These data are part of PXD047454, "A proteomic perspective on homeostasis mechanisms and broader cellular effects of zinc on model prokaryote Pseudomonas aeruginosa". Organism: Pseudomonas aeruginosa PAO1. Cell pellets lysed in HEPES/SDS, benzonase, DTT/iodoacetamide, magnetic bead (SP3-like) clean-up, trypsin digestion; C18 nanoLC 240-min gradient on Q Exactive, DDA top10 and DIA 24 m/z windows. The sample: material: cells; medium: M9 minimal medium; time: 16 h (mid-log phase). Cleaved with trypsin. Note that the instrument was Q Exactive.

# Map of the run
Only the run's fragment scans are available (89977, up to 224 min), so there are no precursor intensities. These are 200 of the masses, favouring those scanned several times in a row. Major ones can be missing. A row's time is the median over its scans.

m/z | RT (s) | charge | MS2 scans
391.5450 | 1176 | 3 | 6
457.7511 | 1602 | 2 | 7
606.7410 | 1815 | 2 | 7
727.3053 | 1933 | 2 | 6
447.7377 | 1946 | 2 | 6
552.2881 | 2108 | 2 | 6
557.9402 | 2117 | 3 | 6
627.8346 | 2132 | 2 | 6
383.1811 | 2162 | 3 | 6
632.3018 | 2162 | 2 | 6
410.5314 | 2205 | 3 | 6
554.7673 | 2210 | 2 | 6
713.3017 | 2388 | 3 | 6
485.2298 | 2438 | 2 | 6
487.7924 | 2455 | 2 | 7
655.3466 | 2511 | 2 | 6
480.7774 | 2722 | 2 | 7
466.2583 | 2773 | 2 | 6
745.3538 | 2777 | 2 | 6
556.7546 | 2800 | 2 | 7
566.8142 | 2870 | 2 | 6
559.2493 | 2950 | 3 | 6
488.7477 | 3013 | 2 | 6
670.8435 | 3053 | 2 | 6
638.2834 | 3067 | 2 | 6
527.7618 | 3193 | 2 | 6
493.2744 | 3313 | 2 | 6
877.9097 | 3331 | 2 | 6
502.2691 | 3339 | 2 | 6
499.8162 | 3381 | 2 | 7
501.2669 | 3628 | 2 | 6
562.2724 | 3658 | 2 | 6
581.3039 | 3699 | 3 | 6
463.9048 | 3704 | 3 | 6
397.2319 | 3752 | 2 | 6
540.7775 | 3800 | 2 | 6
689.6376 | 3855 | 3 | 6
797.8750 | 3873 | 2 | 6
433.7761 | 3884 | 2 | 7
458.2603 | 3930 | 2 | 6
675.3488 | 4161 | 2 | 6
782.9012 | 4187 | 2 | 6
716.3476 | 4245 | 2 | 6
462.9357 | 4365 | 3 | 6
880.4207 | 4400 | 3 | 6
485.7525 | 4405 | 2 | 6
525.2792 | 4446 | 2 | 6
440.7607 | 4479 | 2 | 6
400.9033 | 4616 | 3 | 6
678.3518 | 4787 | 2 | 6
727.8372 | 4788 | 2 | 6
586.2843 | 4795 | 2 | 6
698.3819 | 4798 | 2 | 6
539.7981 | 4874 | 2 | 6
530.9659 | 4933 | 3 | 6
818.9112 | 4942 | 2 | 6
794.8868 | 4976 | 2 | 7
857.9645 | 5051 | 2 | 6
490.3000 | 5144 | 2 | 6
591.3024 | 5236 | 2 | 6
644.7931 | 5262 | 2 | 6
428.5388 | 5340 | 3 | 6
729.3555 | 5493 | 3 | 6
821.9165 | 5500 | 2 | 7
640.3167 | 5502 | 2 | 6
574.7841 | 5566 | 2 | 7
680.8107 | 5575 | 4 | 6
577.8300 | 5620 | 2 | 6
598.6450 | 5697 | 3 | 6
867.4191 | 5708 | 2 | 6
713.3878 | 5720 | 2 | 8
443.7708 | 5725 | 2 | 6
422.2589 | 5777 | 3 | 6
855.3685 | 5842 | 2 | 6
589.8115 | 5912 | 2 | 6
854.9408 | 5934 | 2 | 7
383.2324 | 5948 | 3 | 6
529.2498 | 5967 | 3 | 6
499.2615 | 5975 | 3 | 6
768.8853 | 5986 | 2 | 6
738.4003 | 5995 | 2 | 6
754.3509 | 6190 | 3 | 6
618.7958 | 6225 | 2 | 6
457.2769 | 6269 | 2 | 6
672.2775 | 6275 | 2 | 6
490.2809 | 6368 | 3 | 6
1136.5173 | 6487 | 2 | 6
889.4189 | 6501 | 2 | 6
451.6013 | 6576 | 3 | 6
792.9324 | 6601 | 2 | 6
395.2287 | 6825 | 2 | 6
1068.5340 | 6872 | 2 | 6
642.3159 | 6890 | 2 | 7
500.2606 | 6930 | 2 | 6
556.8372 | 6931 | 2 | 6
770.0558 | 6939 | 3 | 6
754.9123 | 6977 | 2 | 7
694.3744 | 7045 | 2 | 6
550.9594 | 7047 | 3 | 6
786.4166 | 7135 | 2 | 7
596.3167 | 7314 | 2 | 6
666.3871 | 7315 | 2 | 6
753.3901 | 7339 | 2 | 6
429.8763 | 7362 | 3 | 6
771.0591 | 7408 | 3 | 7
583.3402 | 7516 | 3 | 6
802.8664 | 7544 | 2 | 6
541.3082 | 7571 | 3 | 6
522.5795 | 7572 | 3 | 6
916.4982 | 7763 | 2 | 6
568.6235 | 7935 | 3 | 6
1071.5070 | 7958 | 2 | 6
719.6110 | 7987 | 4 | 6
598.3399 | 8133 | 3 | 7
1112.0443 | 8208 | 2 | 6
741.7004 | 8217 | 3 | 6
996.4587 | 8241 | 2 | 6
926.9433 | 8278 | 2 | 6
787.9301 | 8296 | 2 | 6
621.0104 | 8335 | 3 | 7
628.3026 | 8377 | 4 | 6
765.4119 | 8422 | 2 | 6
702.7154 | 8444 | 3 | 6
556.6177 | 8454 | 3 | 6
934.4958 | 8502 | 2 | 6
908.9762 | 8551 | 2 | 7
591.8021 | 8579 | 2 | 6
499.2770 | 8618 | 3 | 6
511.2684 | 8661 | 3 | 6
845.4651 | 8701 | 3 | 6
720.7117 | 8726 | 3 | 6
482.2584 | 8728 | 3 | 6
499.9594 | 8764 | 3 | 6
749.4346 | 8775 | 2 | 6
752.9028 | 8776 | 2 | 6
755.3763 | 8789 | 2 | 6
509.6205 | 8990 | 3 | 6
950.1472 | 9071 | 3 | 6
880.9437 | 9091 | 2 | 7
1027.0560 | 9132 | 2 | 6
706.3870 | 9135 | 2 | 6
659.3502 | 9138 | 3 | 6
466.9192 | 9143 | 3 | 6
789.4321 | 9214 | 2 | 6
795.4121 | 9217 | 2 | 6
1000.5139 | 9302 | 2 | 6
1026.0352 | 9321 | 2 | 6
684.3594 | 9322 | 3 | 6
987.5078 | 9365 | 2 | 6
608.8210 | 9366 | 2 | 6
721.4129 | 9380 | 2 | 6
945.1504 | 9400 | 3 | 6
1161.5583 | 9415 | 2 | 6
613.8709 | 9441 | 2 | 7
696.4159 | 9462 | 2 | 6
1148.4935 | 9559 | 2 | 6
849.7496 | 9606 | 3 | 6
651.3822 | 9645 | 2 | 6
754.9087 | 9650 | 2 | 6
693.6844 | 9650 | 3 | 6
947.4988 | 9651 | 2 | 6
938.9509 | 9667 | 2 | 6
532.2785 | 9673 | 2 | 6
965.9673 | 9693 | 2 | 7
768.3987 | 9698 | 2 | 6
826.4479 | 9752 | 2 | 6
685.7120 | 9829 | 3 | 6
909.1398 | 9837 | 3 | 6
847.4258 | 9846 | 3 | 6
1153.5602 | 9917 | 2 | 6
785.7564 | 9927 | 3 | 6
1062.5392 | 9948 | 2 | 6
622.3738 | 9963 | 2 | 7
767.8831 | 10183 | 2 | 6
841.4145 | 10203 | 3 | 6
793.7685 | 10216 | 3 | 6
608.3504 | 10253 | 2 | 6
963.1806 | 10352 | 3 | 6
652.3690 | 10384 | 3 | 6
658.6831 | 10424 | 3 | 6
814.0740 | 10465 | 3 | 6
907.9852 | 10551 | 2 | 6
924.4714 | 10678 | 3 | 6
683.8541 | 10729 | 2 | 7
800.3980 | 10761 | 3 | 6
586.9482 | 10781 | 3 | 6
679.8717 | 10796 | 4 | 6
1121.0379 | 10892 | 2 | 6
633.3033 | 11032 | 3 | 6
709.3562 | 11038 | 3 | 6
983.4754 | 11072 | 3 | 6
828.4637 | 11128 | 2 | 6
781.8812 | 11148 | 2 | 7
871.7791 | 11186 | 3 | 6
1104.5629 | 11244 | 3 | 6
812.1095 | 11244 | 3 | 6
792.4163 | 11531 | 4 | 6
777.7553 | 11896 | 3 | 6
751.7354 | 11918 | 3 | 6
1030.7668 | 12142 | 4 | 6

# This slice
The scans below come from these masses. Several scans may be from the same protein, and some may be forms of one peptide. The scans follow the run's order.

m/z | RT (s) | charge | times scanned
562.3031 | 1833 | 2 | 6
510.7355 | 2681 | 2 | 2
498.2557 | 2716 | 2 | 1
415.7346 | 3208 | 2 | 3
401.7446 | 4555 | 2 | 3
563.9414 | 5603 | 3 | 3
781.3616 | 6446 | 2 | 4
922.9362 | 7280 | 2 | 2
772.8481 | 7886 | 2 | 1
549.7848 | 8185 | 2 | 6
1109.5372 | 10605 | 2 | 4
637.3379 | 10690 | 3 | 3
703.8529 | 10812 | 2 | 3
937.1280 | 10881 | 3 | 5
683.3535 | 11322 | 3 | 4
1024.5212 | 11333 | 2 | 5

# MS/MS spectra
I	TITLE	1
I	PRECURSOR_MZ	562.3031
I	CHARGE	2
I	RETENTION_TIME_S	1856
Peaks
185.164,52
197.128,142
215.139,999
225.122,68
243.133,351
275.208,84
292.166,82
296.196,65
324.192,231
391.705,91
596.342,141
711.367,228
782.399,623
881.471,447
Explained peaks:
m/z 215.139: a2
m/z 225.122: b2-H2O
m/z 243.133: b2
m/z 275.208: y2
m/z 292.166: int. YK
m/z 324.192: b3-H2O
m/z 391.705: y7++
m/z 596.342: y5
m/z 711.367: y6
m/z 782.399: y7
m/z 881.471: y8
Interpretation: EIVADGTYKK
Confidence: 0.99
Next best: none

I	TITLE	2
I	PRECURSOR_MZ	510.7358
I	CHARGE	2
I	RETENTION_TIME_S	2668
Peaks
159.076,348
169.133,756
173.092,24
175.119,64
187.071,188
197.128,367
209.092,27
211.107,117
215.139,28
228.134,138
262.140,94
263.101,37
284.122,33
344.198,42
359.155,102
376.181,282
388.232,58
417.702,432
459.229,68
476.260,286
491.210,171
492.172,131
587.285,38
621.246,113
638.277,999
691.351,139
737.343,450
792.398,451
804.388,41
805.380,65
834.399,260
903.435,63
Explained peaks:
m/z 159.076: a2
m/z 169.133: int. PV-CO
m/z 187.071: b2
m/z 197.128: int. PV
m/z 262.140: y2
m/z 263.101: int. FD
m/z 284.122: b3
m/z 344.198: int. PVF
m/z 359.155: y3-NH3
m/z 376.181: y3
m/z 417.702: y7++
m/z 491.210: y4
m/z 492.172: int. FDND
m/z 621.246: y5-NH3
m/z 638.277: y5
m/z 737.343: y6
m/z 834.399: y7
Interpretation: GEPVFDNDK
Confidence: 0.99
Next best: none

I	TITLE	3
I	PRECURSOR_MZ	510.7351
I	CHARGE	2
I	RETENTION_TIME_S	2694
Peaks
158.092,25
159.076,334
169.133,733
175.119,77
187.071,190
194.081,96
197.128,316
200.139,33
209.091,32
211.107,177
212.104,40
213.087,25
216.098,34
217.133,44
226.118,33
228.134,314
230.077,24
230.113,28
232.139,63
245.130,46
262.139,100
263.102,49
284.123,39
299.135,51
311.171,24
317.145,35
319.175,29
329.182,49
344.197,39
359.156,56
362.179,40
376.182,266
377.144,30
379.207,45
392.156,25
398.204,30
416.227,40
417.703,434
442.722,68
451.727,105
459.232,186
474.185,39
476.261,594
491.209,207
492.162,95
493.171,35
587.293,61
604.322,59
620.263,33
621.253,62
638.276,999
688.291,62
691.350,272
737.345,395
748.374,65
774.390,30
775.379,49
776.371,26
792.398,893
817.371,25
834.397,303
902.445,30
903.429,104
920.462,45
The same precursor as scan 2 and at about the same time. Shared peaks include that scan's b3, y2, y3, y4, y5, y6, y7 and y7++.
Explained peaks:
m/z 159.076: a2
m/z 187.071: b2
m/z 262.139: y2
m/z 284.123: b3
m/z 344.197: int. PVF
m/z 359.156: y3-NH3
m/z 376.182: y3
m/z 377.144: int. FDN
m/z 417.703: y7++
m/z 474.185: y4-NH3
m/z 491.209: y4
m/z 620.263: y5-H2O
m/z 621.253: y5-NH3
m/z 638.276: y5
m/z 688.291: int. PVFDND
m/z 737.345: y6
m/z 817.371: y7-NH3
m/z 834.397: y7
Interpretation: GEPVFDNDK
Confidence: 0.99
Next best: none
Likely co-fragmented peptide: VQTSQPFGR [z=2] - y1 175.119, b2 228.134, y2 232.139, b3 329.182, y3 379.207, y4 476.261, y5 604.322, y6 691.350, y7 792.398, y8 920.462

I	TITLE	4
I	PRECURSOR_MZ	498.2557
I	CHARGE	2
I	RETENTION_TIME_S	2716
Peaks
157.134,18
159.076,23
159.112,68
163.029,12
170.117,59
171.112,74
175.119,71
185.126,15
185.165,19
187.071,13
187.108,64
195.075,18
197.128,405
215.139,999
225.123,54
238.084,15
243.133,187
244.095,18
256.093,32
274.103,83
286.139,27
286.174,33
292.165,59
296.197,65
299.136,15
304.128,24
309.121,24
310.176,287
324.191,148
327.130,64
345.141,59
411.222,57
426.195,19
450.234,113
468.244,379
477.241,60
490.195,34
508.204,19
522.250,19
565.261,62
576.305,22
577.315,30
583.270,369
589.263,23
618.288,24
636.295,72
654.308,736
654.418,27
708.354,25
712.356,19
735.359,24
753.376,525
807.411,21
Compared with scan 1, the neutral mass is about 128.09 Da lighter. Shared peaks include that scan's b2. Shifted by that mass: that scan's y5 to 468.244 (y4 here), y6 to 583.270 (y5 here), y7 to 654.308 (y6 here), y8 to 753.376 (y7 here).
Explained peaks:
m/z 159.076: int. GT
m/z 171.112: int. VA
m/z 187.071: int. AD
m/z 215.139: a2
m/z 225.123: b2-H2O
m/z 243.133: b2
m/z 256.093: int. DGT-H2O
m/z 274.103: int. DGT
m/z 286.139: int. VAD
m/z 292.165: y2-H2O
m/z 310.176: y2
m/z 324.191: b3-H2O
m/z 345.141: int. ADGT
m/z 411.222: y3
m/z 450.234: y4-H2O
m/z 468.244: y4
m/z 565.261: y5-H2O
m/z 583.270: y5
m/z 636.295: y6-H2O
m/z 654.308: y6
m/z 735.359: y7-H2O
m/z 753.376: y7
Interpretation: EIVADGTYK
Confidence: 0.99
Next best: none

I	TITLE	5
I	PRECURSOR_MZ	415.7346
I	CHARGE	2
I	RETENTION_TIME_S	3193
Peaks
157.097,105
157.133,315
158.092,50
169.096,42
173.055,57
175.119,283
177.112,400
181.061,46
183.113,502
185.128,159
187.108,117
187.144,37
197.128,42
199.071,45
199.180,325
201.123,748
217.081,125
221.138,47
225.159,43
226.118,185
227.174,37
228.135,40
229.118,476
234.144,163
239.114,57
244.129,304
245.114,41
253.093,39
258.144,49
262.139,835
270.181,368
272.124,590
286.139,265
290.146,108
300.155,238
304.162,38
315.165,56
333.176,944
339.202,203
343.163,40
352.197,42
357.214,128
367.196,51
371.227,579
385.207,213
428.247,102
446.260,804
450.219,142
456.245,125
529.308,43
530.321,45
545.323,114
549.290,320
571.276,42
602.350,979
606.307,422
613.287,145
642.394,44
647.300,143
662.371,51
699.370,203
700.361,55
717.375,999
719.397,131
Explained peaks:
m/z 157.097: int. GV
m/z 157.133: int. LA-CO
m/z 173.055: int. DG
m/z 185.128: int. LA
m/z 201.123: a2
m/z 229.118: b2
m/z 244.129: y2-H2O
m/z 245.114: y2-NH3
m/z 258.144: a3
m/z 262.139: y2
m/z 270.181: int. GVL
m/z 272.124: int. DGV
m/z 286.139: b3
m/z 300.155: int. LAD
m/z 315.165: y3-H2O
m/z 333.176: y3
m/z 357.214: a4
m/z 367.196: b4-H2O
m/z 385.207: b4
m/z 428.247: y4-H2O
m/z 446.260: y4
m/z 545.323: y5
m/z 602.350: y6
m/z 699.370: y7-H2O
m/z 717.375: y7
Interpretation: LDGVLADK
Confidence: 0.99
Next best: none

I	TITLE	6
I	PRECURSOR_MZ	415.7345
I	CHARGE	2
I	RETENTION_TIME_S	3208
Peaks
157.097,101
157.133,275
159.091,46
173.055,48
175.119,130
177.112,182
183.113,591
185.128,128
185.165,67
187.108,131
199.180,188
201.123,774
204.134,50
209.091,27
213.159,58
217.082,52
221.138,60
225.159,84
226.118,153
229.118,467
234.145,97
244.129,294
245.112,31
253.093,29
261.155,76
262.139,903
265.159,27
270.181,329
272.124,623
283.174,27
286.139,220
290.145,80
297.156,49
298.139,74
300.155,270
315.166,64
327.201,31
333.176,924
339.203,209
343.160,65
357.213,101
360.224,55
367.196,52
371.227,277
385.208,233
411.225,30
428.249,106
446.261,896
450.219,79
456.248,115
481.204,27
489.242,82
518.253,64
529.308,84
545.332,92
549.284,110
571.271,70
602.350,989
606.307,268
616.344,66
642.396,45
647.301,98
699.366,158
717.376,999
The same precursor as scan 5 and at about the same time. The peaks in common include that scan's b3, b4, y2, y3, y4, y5, y6 and y7.
Explained peaks:
m/z 157.097: int. GV
m/z 157.133: int. LA-CO
m/z 173.055: int. DG
m/z 185.128: int. LA
m/z 185.165: int. VL-CO
m/z 201.123: a2
m/z 213.159: int. VL
m/z 229.118: b2
m/z 244.129: y2-H2O
m/z 245.112: y2-NH3
m/z 262.139: y2
m/z 270.181: int. GVL
m/z 272.124: int. DGV
m/z 286.139: b3
m/z 300.155: int. LAD
m/z 315.166: y3-H2O
m/z 333.176: y3
m/z 357.213: a4
m/z 367.196: b4-H2O
m/z 385.208: b4
m/z 428.249: y4-H2O
m/z 446.261: y4
m/z 545.332: y5
m/z 602.350: y6
m/z 699.366: y7-H2O
m/z 717.376: y7
Interpretation: LDGVLADK
Confidence: 0.99
Next best: none

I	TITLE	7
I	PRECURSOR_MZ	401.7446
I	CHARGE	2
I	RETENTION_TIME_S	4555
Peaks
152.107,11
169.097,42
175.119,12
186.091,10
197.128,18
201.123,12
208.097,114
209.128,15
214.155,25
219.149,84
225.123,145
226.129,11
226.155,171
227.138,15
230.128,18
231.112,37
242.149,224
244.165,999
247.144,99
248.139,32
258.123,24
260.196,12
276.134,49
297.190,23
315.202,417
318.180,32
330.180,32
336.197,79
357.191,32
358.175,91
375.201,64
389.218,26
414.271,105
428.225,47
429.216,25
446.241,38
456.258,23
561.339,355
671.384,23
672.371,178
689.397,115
Explained peaks:
m/z 169.097: int. AP
m/z 214.155: a2
m/z 219.149: int. FV-CO
m/z 225.123: b2-NH3
m/z 226.129: b2-NH3 iso1
m/z 226.155: y2-H2O
m/z 227.138: y2-NH3
m/z 242.149: b2
m/z 244.165: y2
m/z 247.144: int. FV
m/z 248.139: int. QF-CO
m/z 276.134: int. QF
m/z 297.190: y3-H2O
m/z 315.202: y3
m/z 318.180: int. FVA
m/z 375.201: int. QFV
m/z 389.218: b3
m/z 414.271: y4
m/z 446.241: int. QFVA
m/z 561.339: y5
m/z 672.371: y6-NH3
m/z 689.397: y6
Interpretation: LQFVAPK
Confidence: 0.99
Next best: none

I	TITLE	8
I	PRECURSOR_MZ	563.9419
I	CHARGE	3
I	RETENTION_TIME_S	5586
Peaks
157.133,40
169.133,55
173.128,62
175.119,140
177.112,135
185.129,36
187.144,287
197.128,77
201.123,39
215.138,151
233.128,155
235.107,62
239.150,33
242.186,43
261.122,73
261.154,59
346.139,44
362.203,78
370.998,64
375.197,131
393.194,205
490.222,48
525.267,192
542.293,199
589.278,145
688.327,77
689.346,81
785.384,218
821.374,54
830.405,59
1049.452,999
Explained peaks:
m/z 239.150: b2-H2O
m/z 261.154: y2
m/z 362.203: y3
m/z 393.194: y6++
m/z 525.267: y4
m/z 542.293: b5
m/z 688.327: y5
m/z 785.384: y6
Interpretation: KQAVDFTDPYYTNK
Confidence: 0.90
Next best: none

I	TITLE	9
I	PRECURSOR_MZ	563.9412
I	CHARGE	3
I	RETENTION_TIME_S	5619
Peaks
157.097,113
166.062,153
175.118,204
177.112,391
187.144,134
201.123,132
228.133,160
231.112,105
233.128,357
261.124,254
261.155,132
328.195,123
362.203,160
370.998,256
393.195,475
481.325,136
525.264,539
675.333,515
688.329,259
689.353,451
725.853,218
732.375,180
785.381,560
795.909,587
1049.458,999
The same precursor as scan 8. Shared peaks include that scan's y2, y3, y4, y5, y6 and y6++.
Explained peaks:
m/z 261.155: y2
m/z 328.195: b3
m/z 362.203: y3
m/z 393.195: y6++
m/z 525.264: y4
m/z 688.329: y5
m/z 689.353: b6
m/z 785.381: y6
Interpretation: KQAVDFTDPYYTNK
Confidence: 0.99
Next best: none

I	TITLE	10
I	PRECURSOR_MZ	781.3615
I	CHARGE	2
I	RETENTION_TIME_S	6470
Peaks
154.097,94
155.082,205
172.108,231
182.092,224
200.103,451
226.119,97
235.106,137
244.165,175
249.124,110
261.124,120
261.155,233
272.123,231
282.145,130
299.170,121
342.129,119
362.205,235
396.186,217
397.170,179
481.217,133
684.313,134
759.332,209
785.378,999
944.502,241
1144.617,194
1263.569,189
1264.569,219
Against scan 9, the neutral mass is about 128.09 Da lighter. Recurring here: scan 9's y2, y3 and y6. Shifted by that mass: that scan's b3 to 200.103 (b2 here).
Explained peaks:
m/z 172.108: a2
m/z 182.092: b2-H2O
m/z 200.103: b2
m/z 249.124: int. FT
m/z 261.124: int. PY
m/z 261.155: y2
m/z 282.145: b3-NH3
m/z 299.170: b3
m/z 362.205: y3
m/z 396.186: b4-H2O
m/z 397.170: b4-NH3
m/z 759.332: b7-H2O
m/z 785.378: y6
m/z 1263.569: y10
m/z 1264.569: y10 iso1
Interpretation: QAVDFTDPYYTNK
Confidence: 0.90
Next best: none

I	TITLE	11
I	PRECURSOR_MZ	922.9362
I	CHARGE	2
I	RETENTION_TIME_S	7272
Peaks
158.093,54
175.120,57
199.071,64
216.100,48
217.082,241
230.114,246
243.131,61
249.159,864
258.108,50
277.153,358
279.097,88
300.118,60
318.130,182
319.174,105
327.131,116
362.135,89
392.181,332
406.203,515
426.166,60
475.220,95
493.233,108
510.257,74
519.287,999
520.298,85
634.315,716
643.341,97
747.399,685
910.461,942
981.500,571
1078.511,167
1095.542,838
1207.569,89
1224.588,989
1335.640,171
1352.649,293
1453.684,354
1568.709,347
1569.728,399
Explained peaks:
m/z 158.093: y1-NH3
m/z 175.120: y1
m/z 199.071: int. DT-H2O
m/z 217.082: int. DT
m/z 230.114: int. TQ
m/z 249.159: a2
m/z 258.108: int. QE
m/z 277.153: b2
m/z 279.097: int. YD
m/z 319.174: y3
m/z 392.181: b3
m/z 406.203: y4
m/z 475.220: b4-H2O
m/z 493.233: b4
m/z 519.287: y5
m/z 634.315: y6
m/z 747.399: y7
m/z 910.461: y8
m/z 981.500: y9
m/z 1078.511: y10-NH3
m/z 1095.542: y10
m/z 1207.569: y11-NH3
m/z 1224.588: y11
m/z 1335.640: y12-NH3
m/z 1352.649: y12
m/z 1453.684: y13
m/z 1568.709: y14
Interpretation: LYDTQENAYLDLSSGR
Confidence: 0.99
Next best: none

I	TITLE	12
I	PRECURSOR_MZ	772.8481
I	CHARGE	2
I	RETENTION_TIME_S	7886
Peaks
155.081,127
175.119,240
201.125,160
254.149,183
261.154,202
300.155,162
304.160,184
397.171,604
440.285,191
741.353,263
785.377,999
Compared with scan 8, this peptide measures about 145.12 Da lighter. Recurring here: that scan's y2 and y6. Moved by the same mass: that scan's b5 to 397.171 (b4 here).
Explained peaks:
m/z 155.081: a2
m/z 254.149: a3
m/z 261.154: y2
m/z 397.171: b4
m/z 785.377: y6
Interpretation: [-17.0265]-QAVDFTDPYYTNK
Confidence: 0.90
Next best: none

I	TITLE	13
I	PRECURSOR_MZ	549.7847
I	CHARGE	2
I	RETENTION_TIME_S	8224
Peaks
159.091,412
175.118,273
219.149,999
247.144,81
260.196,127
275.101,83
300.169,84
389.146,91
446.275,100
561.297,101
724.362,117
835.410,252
Explained peaks:
m/z 159.091: immonium W
m/z 219.149: a2
m/z 247.144: b2
m/z 260.196: y2
m/z 300.169: int. WL
m/z 446.275: y3
m/z 561.297: y4
m/z 724.362: y5
Interpretation: FVQYDWLK
Confidence: 0.99
Next best: none

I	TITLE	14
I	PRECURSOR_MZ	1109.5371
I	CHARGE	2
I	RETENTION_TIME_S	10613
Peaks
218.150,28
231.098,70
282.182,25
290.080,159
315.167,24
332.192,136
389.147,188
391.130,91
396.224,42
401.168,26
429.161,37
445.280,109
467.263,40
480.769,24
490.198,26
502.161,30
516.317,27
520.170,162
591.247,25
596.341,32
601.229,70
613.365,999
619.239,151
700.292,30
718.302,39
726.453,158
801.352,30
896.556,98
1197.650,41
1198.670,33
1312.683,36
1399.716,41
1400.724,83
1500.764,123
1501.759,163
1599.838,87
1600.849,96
Explained peaks:
m/z 218.150: y2
m/z 231.098: b2
m/z 282.182: int. IPA
m/z 290.080: int. EC[+57.0215]
m/z 315.167: y3-NH3
m/z 332.192: y3
m/z 389.147: int. C[+57.0215]EV
m/z 391.130: b3
m/z 396.224: int. PALN
m/z 445.280: y4
m/z 467.263: int. PALNA
m/z 502.161: b4-H2O
m/z 516.317: y5
m/z 520.170: b4
m/z 591.247: a5
m/z 596.341: y6-NH3
m/z 601.229: b5-H2O
m/z 613.365: y6
m/z 619.239: b5
m/z 700.292: b6-H2O
m/z 718.302: b6
m/z 726.453: y7
m/z 801.352: b7-H2O
m/z 896.556: y9
m/z 1197.650: y11
m/z 1312.683: y12
m/z 1399.716: y13
m/z 1500.764: y14
m/z 1501.759: y14 iso1
m/z 1599.838: y15
m/z 1600.849: y15 iso1
Interpretation: TEC[+57.0215]EVVTSDWDGIIPALNAK
Confidence: 0.99
Next best: none

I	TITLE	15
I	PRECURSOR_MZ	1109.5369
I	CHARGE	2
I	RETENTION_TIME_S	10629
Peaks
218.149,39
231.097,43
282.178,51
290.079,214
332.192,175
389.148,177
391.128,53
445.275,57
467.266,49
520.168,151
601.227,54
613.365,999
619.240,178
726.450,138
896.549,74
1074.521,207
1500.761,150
The same precursor as scan 14 and at about the same time. Shared peaks include that scan's b5, y2, y3, y4, y6, y7, y9 and y14.
Explained peaks:
m/z 218.149: y2
m/z 231.097: b2
m/z 282.178: int. IPA
m/z 290.079: int. EC[+57.0215]
m/z 332.192: y3
m/z 389.148: int. C[+57.0215]EV
m/z 391.128: b3
m/z 445.275: y4
m/z 520.168: b4
m/z 601.227: b5-H2O
m/z 613.365: y6
m/z 619.240: b5
m/z 726.450: y7
m/z 896.549: y9
m/z 1500.761: y14
Interpretation: TEC[+57.0215]EVVTSDWDGIIPALNAK
Confidence: 0.99
Next best: none

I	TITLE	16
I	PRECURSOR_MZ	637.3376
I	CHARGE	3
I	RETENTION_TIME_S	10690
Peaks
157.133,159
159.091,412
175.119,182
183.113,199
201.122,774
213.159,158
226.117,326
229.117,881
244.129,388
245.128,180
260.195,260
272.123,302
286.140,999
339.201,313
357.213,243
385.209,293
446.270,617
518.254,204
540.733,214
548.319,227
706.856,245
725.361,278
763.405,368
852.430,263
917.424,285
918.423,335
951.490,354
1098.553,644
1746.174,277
Relative to scan 5, the neutral mass is about 1079.54 Da heavier. Shared peaks include that scan's b2, b3 and b4.
Explained peaks:
m/z 159.091: immonium W
m/z 201.122: a2
m/z 213.159: int. VL
m/z 229.117: b2
m/z 244.129: int. DK
m/z 260.195: y2
m/z 272.123: int. DGV
m/z 286.140: b3
m/z 357.213: a4
m/z 385.209: b4
m/z 446.270: y3
m/z 706.856: y11++
m/z 763.405: y12++
m/z 852.430: y6
m/z 951.490: y7
m/z 1098.553: y8
Interpretation: LDGVLADKFVQYDWLK
Confidence: 0.99
Next best: none

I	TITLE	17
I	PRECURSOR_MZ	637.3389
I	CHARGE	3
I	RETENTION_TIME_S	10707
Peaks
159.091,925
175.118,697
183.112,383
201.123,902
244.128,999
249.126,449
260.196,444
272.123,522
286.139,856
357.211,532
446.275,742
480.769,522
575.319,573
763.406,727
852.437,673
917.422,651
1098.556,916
The same precursor as scan 16 and at about the same time. Shared peaks include scan 16's b3, y2, y3, y8 and y12++.
Explained peaks:
m/z 159.091: immonium W
m/z 201.123: a2
m/z 244.128: int. DK
m/z 260.196: y2
m/z 272.123: int. DGV
m/z 286.139: b3
m/z 446.275: y3
m/z 763.406: y12++
m/z 1098.556: y8
Interpretation: LDGVLADKFVQYDWLK
Confidence: 0.90
Next best: none

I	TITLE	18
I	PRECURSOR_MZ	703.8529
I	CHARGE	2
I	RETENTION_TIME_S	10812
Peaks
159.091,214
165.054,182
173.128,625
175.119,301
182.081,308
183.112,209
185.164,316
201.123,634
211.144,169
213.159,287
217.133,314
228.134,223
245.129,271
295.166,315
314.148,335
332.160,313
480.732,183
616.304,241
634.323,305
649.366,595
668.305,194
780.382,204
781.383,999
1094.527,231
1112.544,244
Explained peaks:
m/z 182.081: y1
m/z 228.134: b2
m/z 295.166: y2
m/z 314.148: int. PFS-H2O
m/z 332.160: int. PFS
m/z 616.304: b5-H2O
m/z 634.323: b5
m/z 781.383: b6
m/z 1094.527: b9-H2O
m/z 1112.544: b9
Interpretation: INDKYFPFSIY
Confidence: 0.99
Next best: none

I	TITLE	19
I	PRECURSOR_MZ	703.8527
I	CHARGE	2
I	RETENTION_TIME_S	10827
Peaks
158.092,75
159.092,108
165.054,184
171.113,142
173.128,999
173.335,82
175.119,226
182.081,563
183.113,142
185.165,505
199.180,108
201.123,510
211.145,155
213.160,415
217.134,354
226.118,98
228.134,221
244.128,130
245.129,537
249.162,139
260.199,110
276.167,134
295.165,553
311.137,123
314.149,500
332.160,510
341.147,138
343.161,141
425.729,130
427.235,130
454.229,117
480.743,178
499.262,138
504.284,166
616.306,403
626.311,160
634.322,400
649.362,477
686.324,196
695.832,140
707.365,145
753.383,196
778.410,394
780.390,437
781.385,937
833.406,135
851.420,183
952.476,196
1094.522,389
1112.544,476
The same precursor as scan 18 and at about the same time. Shared peaks include that scan's b2, b5, b6, b9, y1 and y2.
Explained peaks:
m/z 182.081: y1
m/z 228.134: b2
m/z 295.165: y2
m/z 314.149: int. PFS-H2O
m/z 332.160: int. PFS
m/z 343.161: b3
m/z 454.229: b4-NH3
m/z 616.306: b5-H2O
m/z 626.311: y5
m/z 634.322: b5
m/z 781.385: b6
m/z 1094.522: b9-H2O
m/z 1112.544: b9
Interpretation: INDKYFPFSIY
Confidence: 0.99
Next best: none

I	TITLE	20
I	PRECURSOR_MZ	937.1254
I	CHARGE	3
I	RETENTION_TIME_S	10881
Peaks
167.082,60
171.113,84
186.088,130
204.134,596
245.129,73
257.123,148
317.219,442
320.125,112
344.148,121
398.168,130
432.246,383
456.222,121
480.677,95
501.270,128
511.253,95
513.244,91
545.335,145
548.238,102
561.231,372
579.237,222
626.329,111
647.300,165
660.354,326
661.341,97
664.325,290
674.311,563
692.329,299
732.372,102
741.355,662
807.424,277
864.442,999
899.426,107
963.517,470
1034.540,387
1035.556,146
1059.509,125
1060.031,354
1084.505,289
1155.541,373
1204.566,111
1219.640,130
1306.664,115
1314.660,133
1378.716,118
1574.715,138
Explained peaks:
m/z 171.113: b2
m/z 186.088: int. GQ
m/z 204.134: y2
m/z 245.129: int. PF
m/z 257.123: int. GQA
m/z 317.219: y3
m/z 320.125: int. GFD
m/z 344.148: int. DLD
m/z 432.246: y4
m/z 456.222: int. PPFN
m/z 511.253: b6-H2O
m/z 513.244: int. PPFNG
m/z 545.335: y5
m/z 626.329: int. PPFNGI
m/z 660.354: y6
m/z 674.311: b7-H2O
m/z 692.329: b7
m/z 807.424: y7
m/z 864.442: y8
m/z 963.517: y9
m/z 1034.540: y10
m/z 1204.566: b12
m/z 1219.640: y12
m/z 1306.664: y13
Interpretation: IGTEGAYPPFNGIDASGQAVGFDLDIGK
Confidence: 0.99
Next best: none

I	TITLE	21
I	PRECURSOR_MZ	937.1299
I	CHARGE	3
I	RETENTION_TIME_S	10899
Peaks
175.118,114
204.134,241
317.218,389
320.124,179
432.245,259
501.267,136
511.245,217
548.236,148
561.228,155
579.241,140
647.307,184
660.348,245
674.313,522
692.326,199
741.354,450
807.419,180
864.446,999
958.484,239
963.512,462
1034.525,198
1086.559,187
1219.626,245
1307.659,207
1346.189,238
The same precursor as scan 20 and at about the same time. Shared peaks include scan 20's b7, y2, y3, y4, y7, y8, y9 and y12.
Explained peaks:
m/z 204.134: y2
m/z 317.218: y3
m/z 320.124: int. GFD
m/z 432.245: y4
m/z 674.313: b7-H2O
m/z 692.326: b7
m/z 807.419: y7
m/z 864.446: y8
m/z 963.512: y9
m/z 1219.626: y12
Interpretation: IGTEGAYPPFNGIDASGQAVGFDLDIGK
Confidence: 0.90
Next best: none

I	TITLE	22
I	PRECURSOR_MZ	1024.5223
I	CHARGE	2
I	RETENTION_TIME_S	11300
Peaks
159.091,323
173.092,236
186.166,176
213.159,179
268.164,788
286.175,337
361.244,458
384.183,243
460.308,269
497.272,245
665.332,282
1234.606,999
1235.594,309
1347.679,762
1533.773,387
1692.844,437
Explained peaks:
m/z 159.091: immonium W
m/z 173.092: b2
m/z 268.164: b3-H2O
m/z 286.175: b3
m/z 361.244: y3
m/z 460.308: y4
m/z 497.272: b6-H2O
m/z 665.332: y12-H2O++
m/z 1234.606: y11
m/z 1347.679: y12
m/z 1533.773: y13
Interpretation: ATIAGTWLEDNMADVVTIK
Confidence: 0.90
Next best: none

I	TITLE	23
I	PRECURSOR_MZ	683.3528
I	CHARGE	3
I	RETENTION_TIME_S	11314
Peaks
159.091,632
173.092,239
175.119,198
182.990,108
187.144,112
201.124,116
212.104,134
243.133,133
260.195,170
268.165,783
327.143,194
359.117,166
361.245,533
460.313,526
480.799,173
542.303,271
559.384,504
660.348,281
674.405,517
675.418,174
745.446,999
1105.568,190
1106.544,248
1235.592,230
Same neutral mass as scan 22, in a different charge state and at about the same time. Shared peaks include scan 22's b2, y3 and y4.
Explained peaks:
m/z 159.091: immonium W
m/z 173.092: b2
m/z 201.124: int. VT
m/z 243.133: int. LE
m/z 260.195: y2
m/z 268.165: b3-H2O
m/z 359.117: int. EDN
m/z 361.245: y3
m/z 460.313: y4
m/z 559.384: y5
m/z 674.405: y6
m/z 745.446: y7
m/z 1105.568: y10
Interpretation: ATIAGTWLEDNMADVVTIK
Confidence: 0.90
Next best: none

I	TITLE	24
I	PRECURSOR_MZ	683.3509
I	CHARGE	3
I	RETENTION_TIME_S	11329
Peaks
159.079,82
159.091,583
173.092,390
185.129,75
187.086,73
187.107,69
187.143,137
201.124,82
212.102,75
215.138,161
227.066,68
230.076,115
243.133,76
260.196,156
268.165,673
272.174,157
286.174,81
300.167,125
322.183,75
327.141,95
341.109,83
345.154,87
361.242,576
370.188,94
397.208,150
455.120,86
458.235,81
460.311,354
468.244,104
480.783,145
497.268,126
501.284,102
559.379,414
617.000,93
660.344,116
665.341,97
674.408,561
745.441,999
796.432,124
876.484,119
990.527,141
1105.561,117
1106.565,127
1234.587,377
The same neutral mass as scan 22, at another charge and at about the same time. The peaks in common include scan 22's b2, b3, y3, y4 and y11.
Explained peaks:
m/z 159.091: immonium W
m/z 173.092: b2
m/z 185.129: int. IA
m/z 187.143: int. TI-CO
m/z 201.124: int. VT
m/z 215.138: int. TI
m/z 230.076: int. DN
m/z 243.133: int. LE
m/z 260.196: y2
m/z 268.165: b3-H2O
m/z 272.174: int. WL-CO
m/z 286.174: b3
m/z 300.167: int. WL
m/z 345.154: int. GTW
m/z 361.242: y3
m/z 458.235: int. GTWL
m/z 460.311: y4
m/z 497.268: b6-H2O
m/z 559.379: y5
m/z 665.341: y12-H2O++
m/z 674.408: y6
m/z 745.441: y7
m/z 796.432: b8-H2O
m/z 876.484: y8
m/z 990.527: y9
m/z 1105.561: y10
m/z 1106.565: y10 iso1
m/z 1234.587: y11
Interpretation: ATIAGTWLEDNMADVVTIK
Confidence: 0.99
Next best: none

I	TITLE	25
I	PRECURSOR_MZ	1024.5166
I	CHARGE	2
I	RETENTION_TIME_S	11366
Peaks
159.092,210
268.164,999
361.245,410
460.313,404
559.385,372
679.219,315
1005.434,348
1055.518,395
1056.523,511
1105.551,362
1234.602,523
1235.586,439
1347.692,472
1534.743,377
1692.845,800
The same precursor as scan 22. Shared peaks include that scan's y3, y4, y11 and y12.
Explained peaks:
m/z 159.092: immonium W
m/z 268.164: b3-H2O
m/z 361.245: y3
m/z 460.313: y4
m/z 559.385: y5
m/z 1105.551: y10
m/z 1234.602: y11
m/z 1347.692: y12
Interpretation: ATIAGTWLEDNMADVVTIK
Confidence: 0.90
Next best: none

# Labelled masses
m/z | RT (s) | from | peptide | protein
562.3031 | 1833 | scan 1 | EIVADGTYKK | Amino acid (Lysine/arginine/ornithine/histidine/octopine) ABC transporter periplasmic binding protein (Q9HU31)
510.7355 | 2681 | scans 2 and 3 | GEPVFDNDK | Amino acid (Lysine/arginine/ornithine/histidine/octopine) ABC transporter periplasmic binding protein (Q9HU31)
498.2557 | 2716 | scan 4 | EIVADGTYK | Amino acid (Lysine/arginine/ornithine/histidine/octopine) ABC transporter periplasmic binding protein (Q9HU31)
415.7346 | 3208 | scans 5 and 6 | LDGVLADK | Amino acid (Lysine/arginine/ornithine/histidine/octopine) ABC transporter periplasmic binding protein (Q9HU31)
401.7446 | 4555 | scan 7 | LQFVAPK | Amino acid (Lysine/arginine/ornithine/histidine/octopine) ABC transporter periplasmic binding protein (Q9HU31)
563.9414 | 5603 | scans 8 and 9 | KQAVDFTDPYYTNK | Amino acid (Lysine/arginine/ornithine/histidine/octopine) ABC transporter periplasmic binding protein (Q9HU31)
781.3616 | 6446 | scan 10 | QAVDFTDPYYTNK | Amino acid (Lysine/arginine/ornithine/histidine/octopine) ABC transporter periplasmic binding protein (Q9HU31)
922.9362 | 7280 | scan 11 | LYDTQENAYLDLSSGR | Amino acid (Lysine/arginine/ornithine/histidine/octopine) ABC transporter periplasmic binding protein (Q9HU31)
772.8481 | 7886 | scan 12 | [-17.0265]-QAVDFTDPYYTNK | Amino acid (Lysine/arginine/ornithine/histidine/octopine) ABC transporter periplasmic binding protein (Q9HU31)
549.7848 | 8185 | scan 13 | FVQYDWLK | Amino acid (Lysine/arginine/ornithine/histidine/octopine) ABC transporter periplasmic binding protein (Q9HU31)
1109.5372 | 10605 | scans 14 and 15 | TEC[+57.0215]EVVTSDWDGIIPALNAK | Amino acid (Lysine/arginine/ornithine/histidine/octopine) ABC transporter periplasmic binding protein (Q9HU31)
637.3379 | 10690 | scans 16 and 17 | LDGVLADKFVQYDWLK | Amino acid (Lysine/arginine/ornithine/histidine/octopine) ABC transporter periplasmic binding protein (Q9HU31)
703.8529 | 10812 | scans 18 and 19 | INDKYFPFSIY | Amino acid (Lysine/arginine/ornithine/histidine/octopine) ABC transporter periplasmic binding protein (Q9HU31)
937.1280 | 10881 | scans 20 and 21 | IGTEGAYPPFNGIDASGQAVGFDLDIGK | Amino acid (Lysine/arginine/ornithine/histidine/octopine) ABC transporter periplasmic binding protein (Q9HU31)
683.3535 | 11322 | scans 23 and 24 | ATIAGTWLEDNMADVVTIK | Amino acid (Lysine/arginine/ornithine/histidine/octopine) ABC transporter periplasmic binding protein (Q9HU31)
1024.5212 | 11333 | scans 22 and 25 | ATIAGTWLEDNMADVVTIK | Amino acid (Lysine/arginine/ornithine/histidine/octopine) ABC transporter periplasmic binding protein (Q9HU31)

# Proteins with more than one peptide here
- Scans 1, 2, 3, 4, 5, 6, 7, 8, 9, 10, 11, 12, 13, 14, 15, 16, 17, 18, 19, 20, 21, 22, 23, 24 and 25: 14 peptides of Amino acid (Lysine/arginine/ornithine/histidine/octopine) ABC transporter periplasmic binding protein (PA5153, Q9HU31). These scans cover residues 29-56, 64-83, 99-119, 140-190, 201-209 and 230-250 of its 250 residues.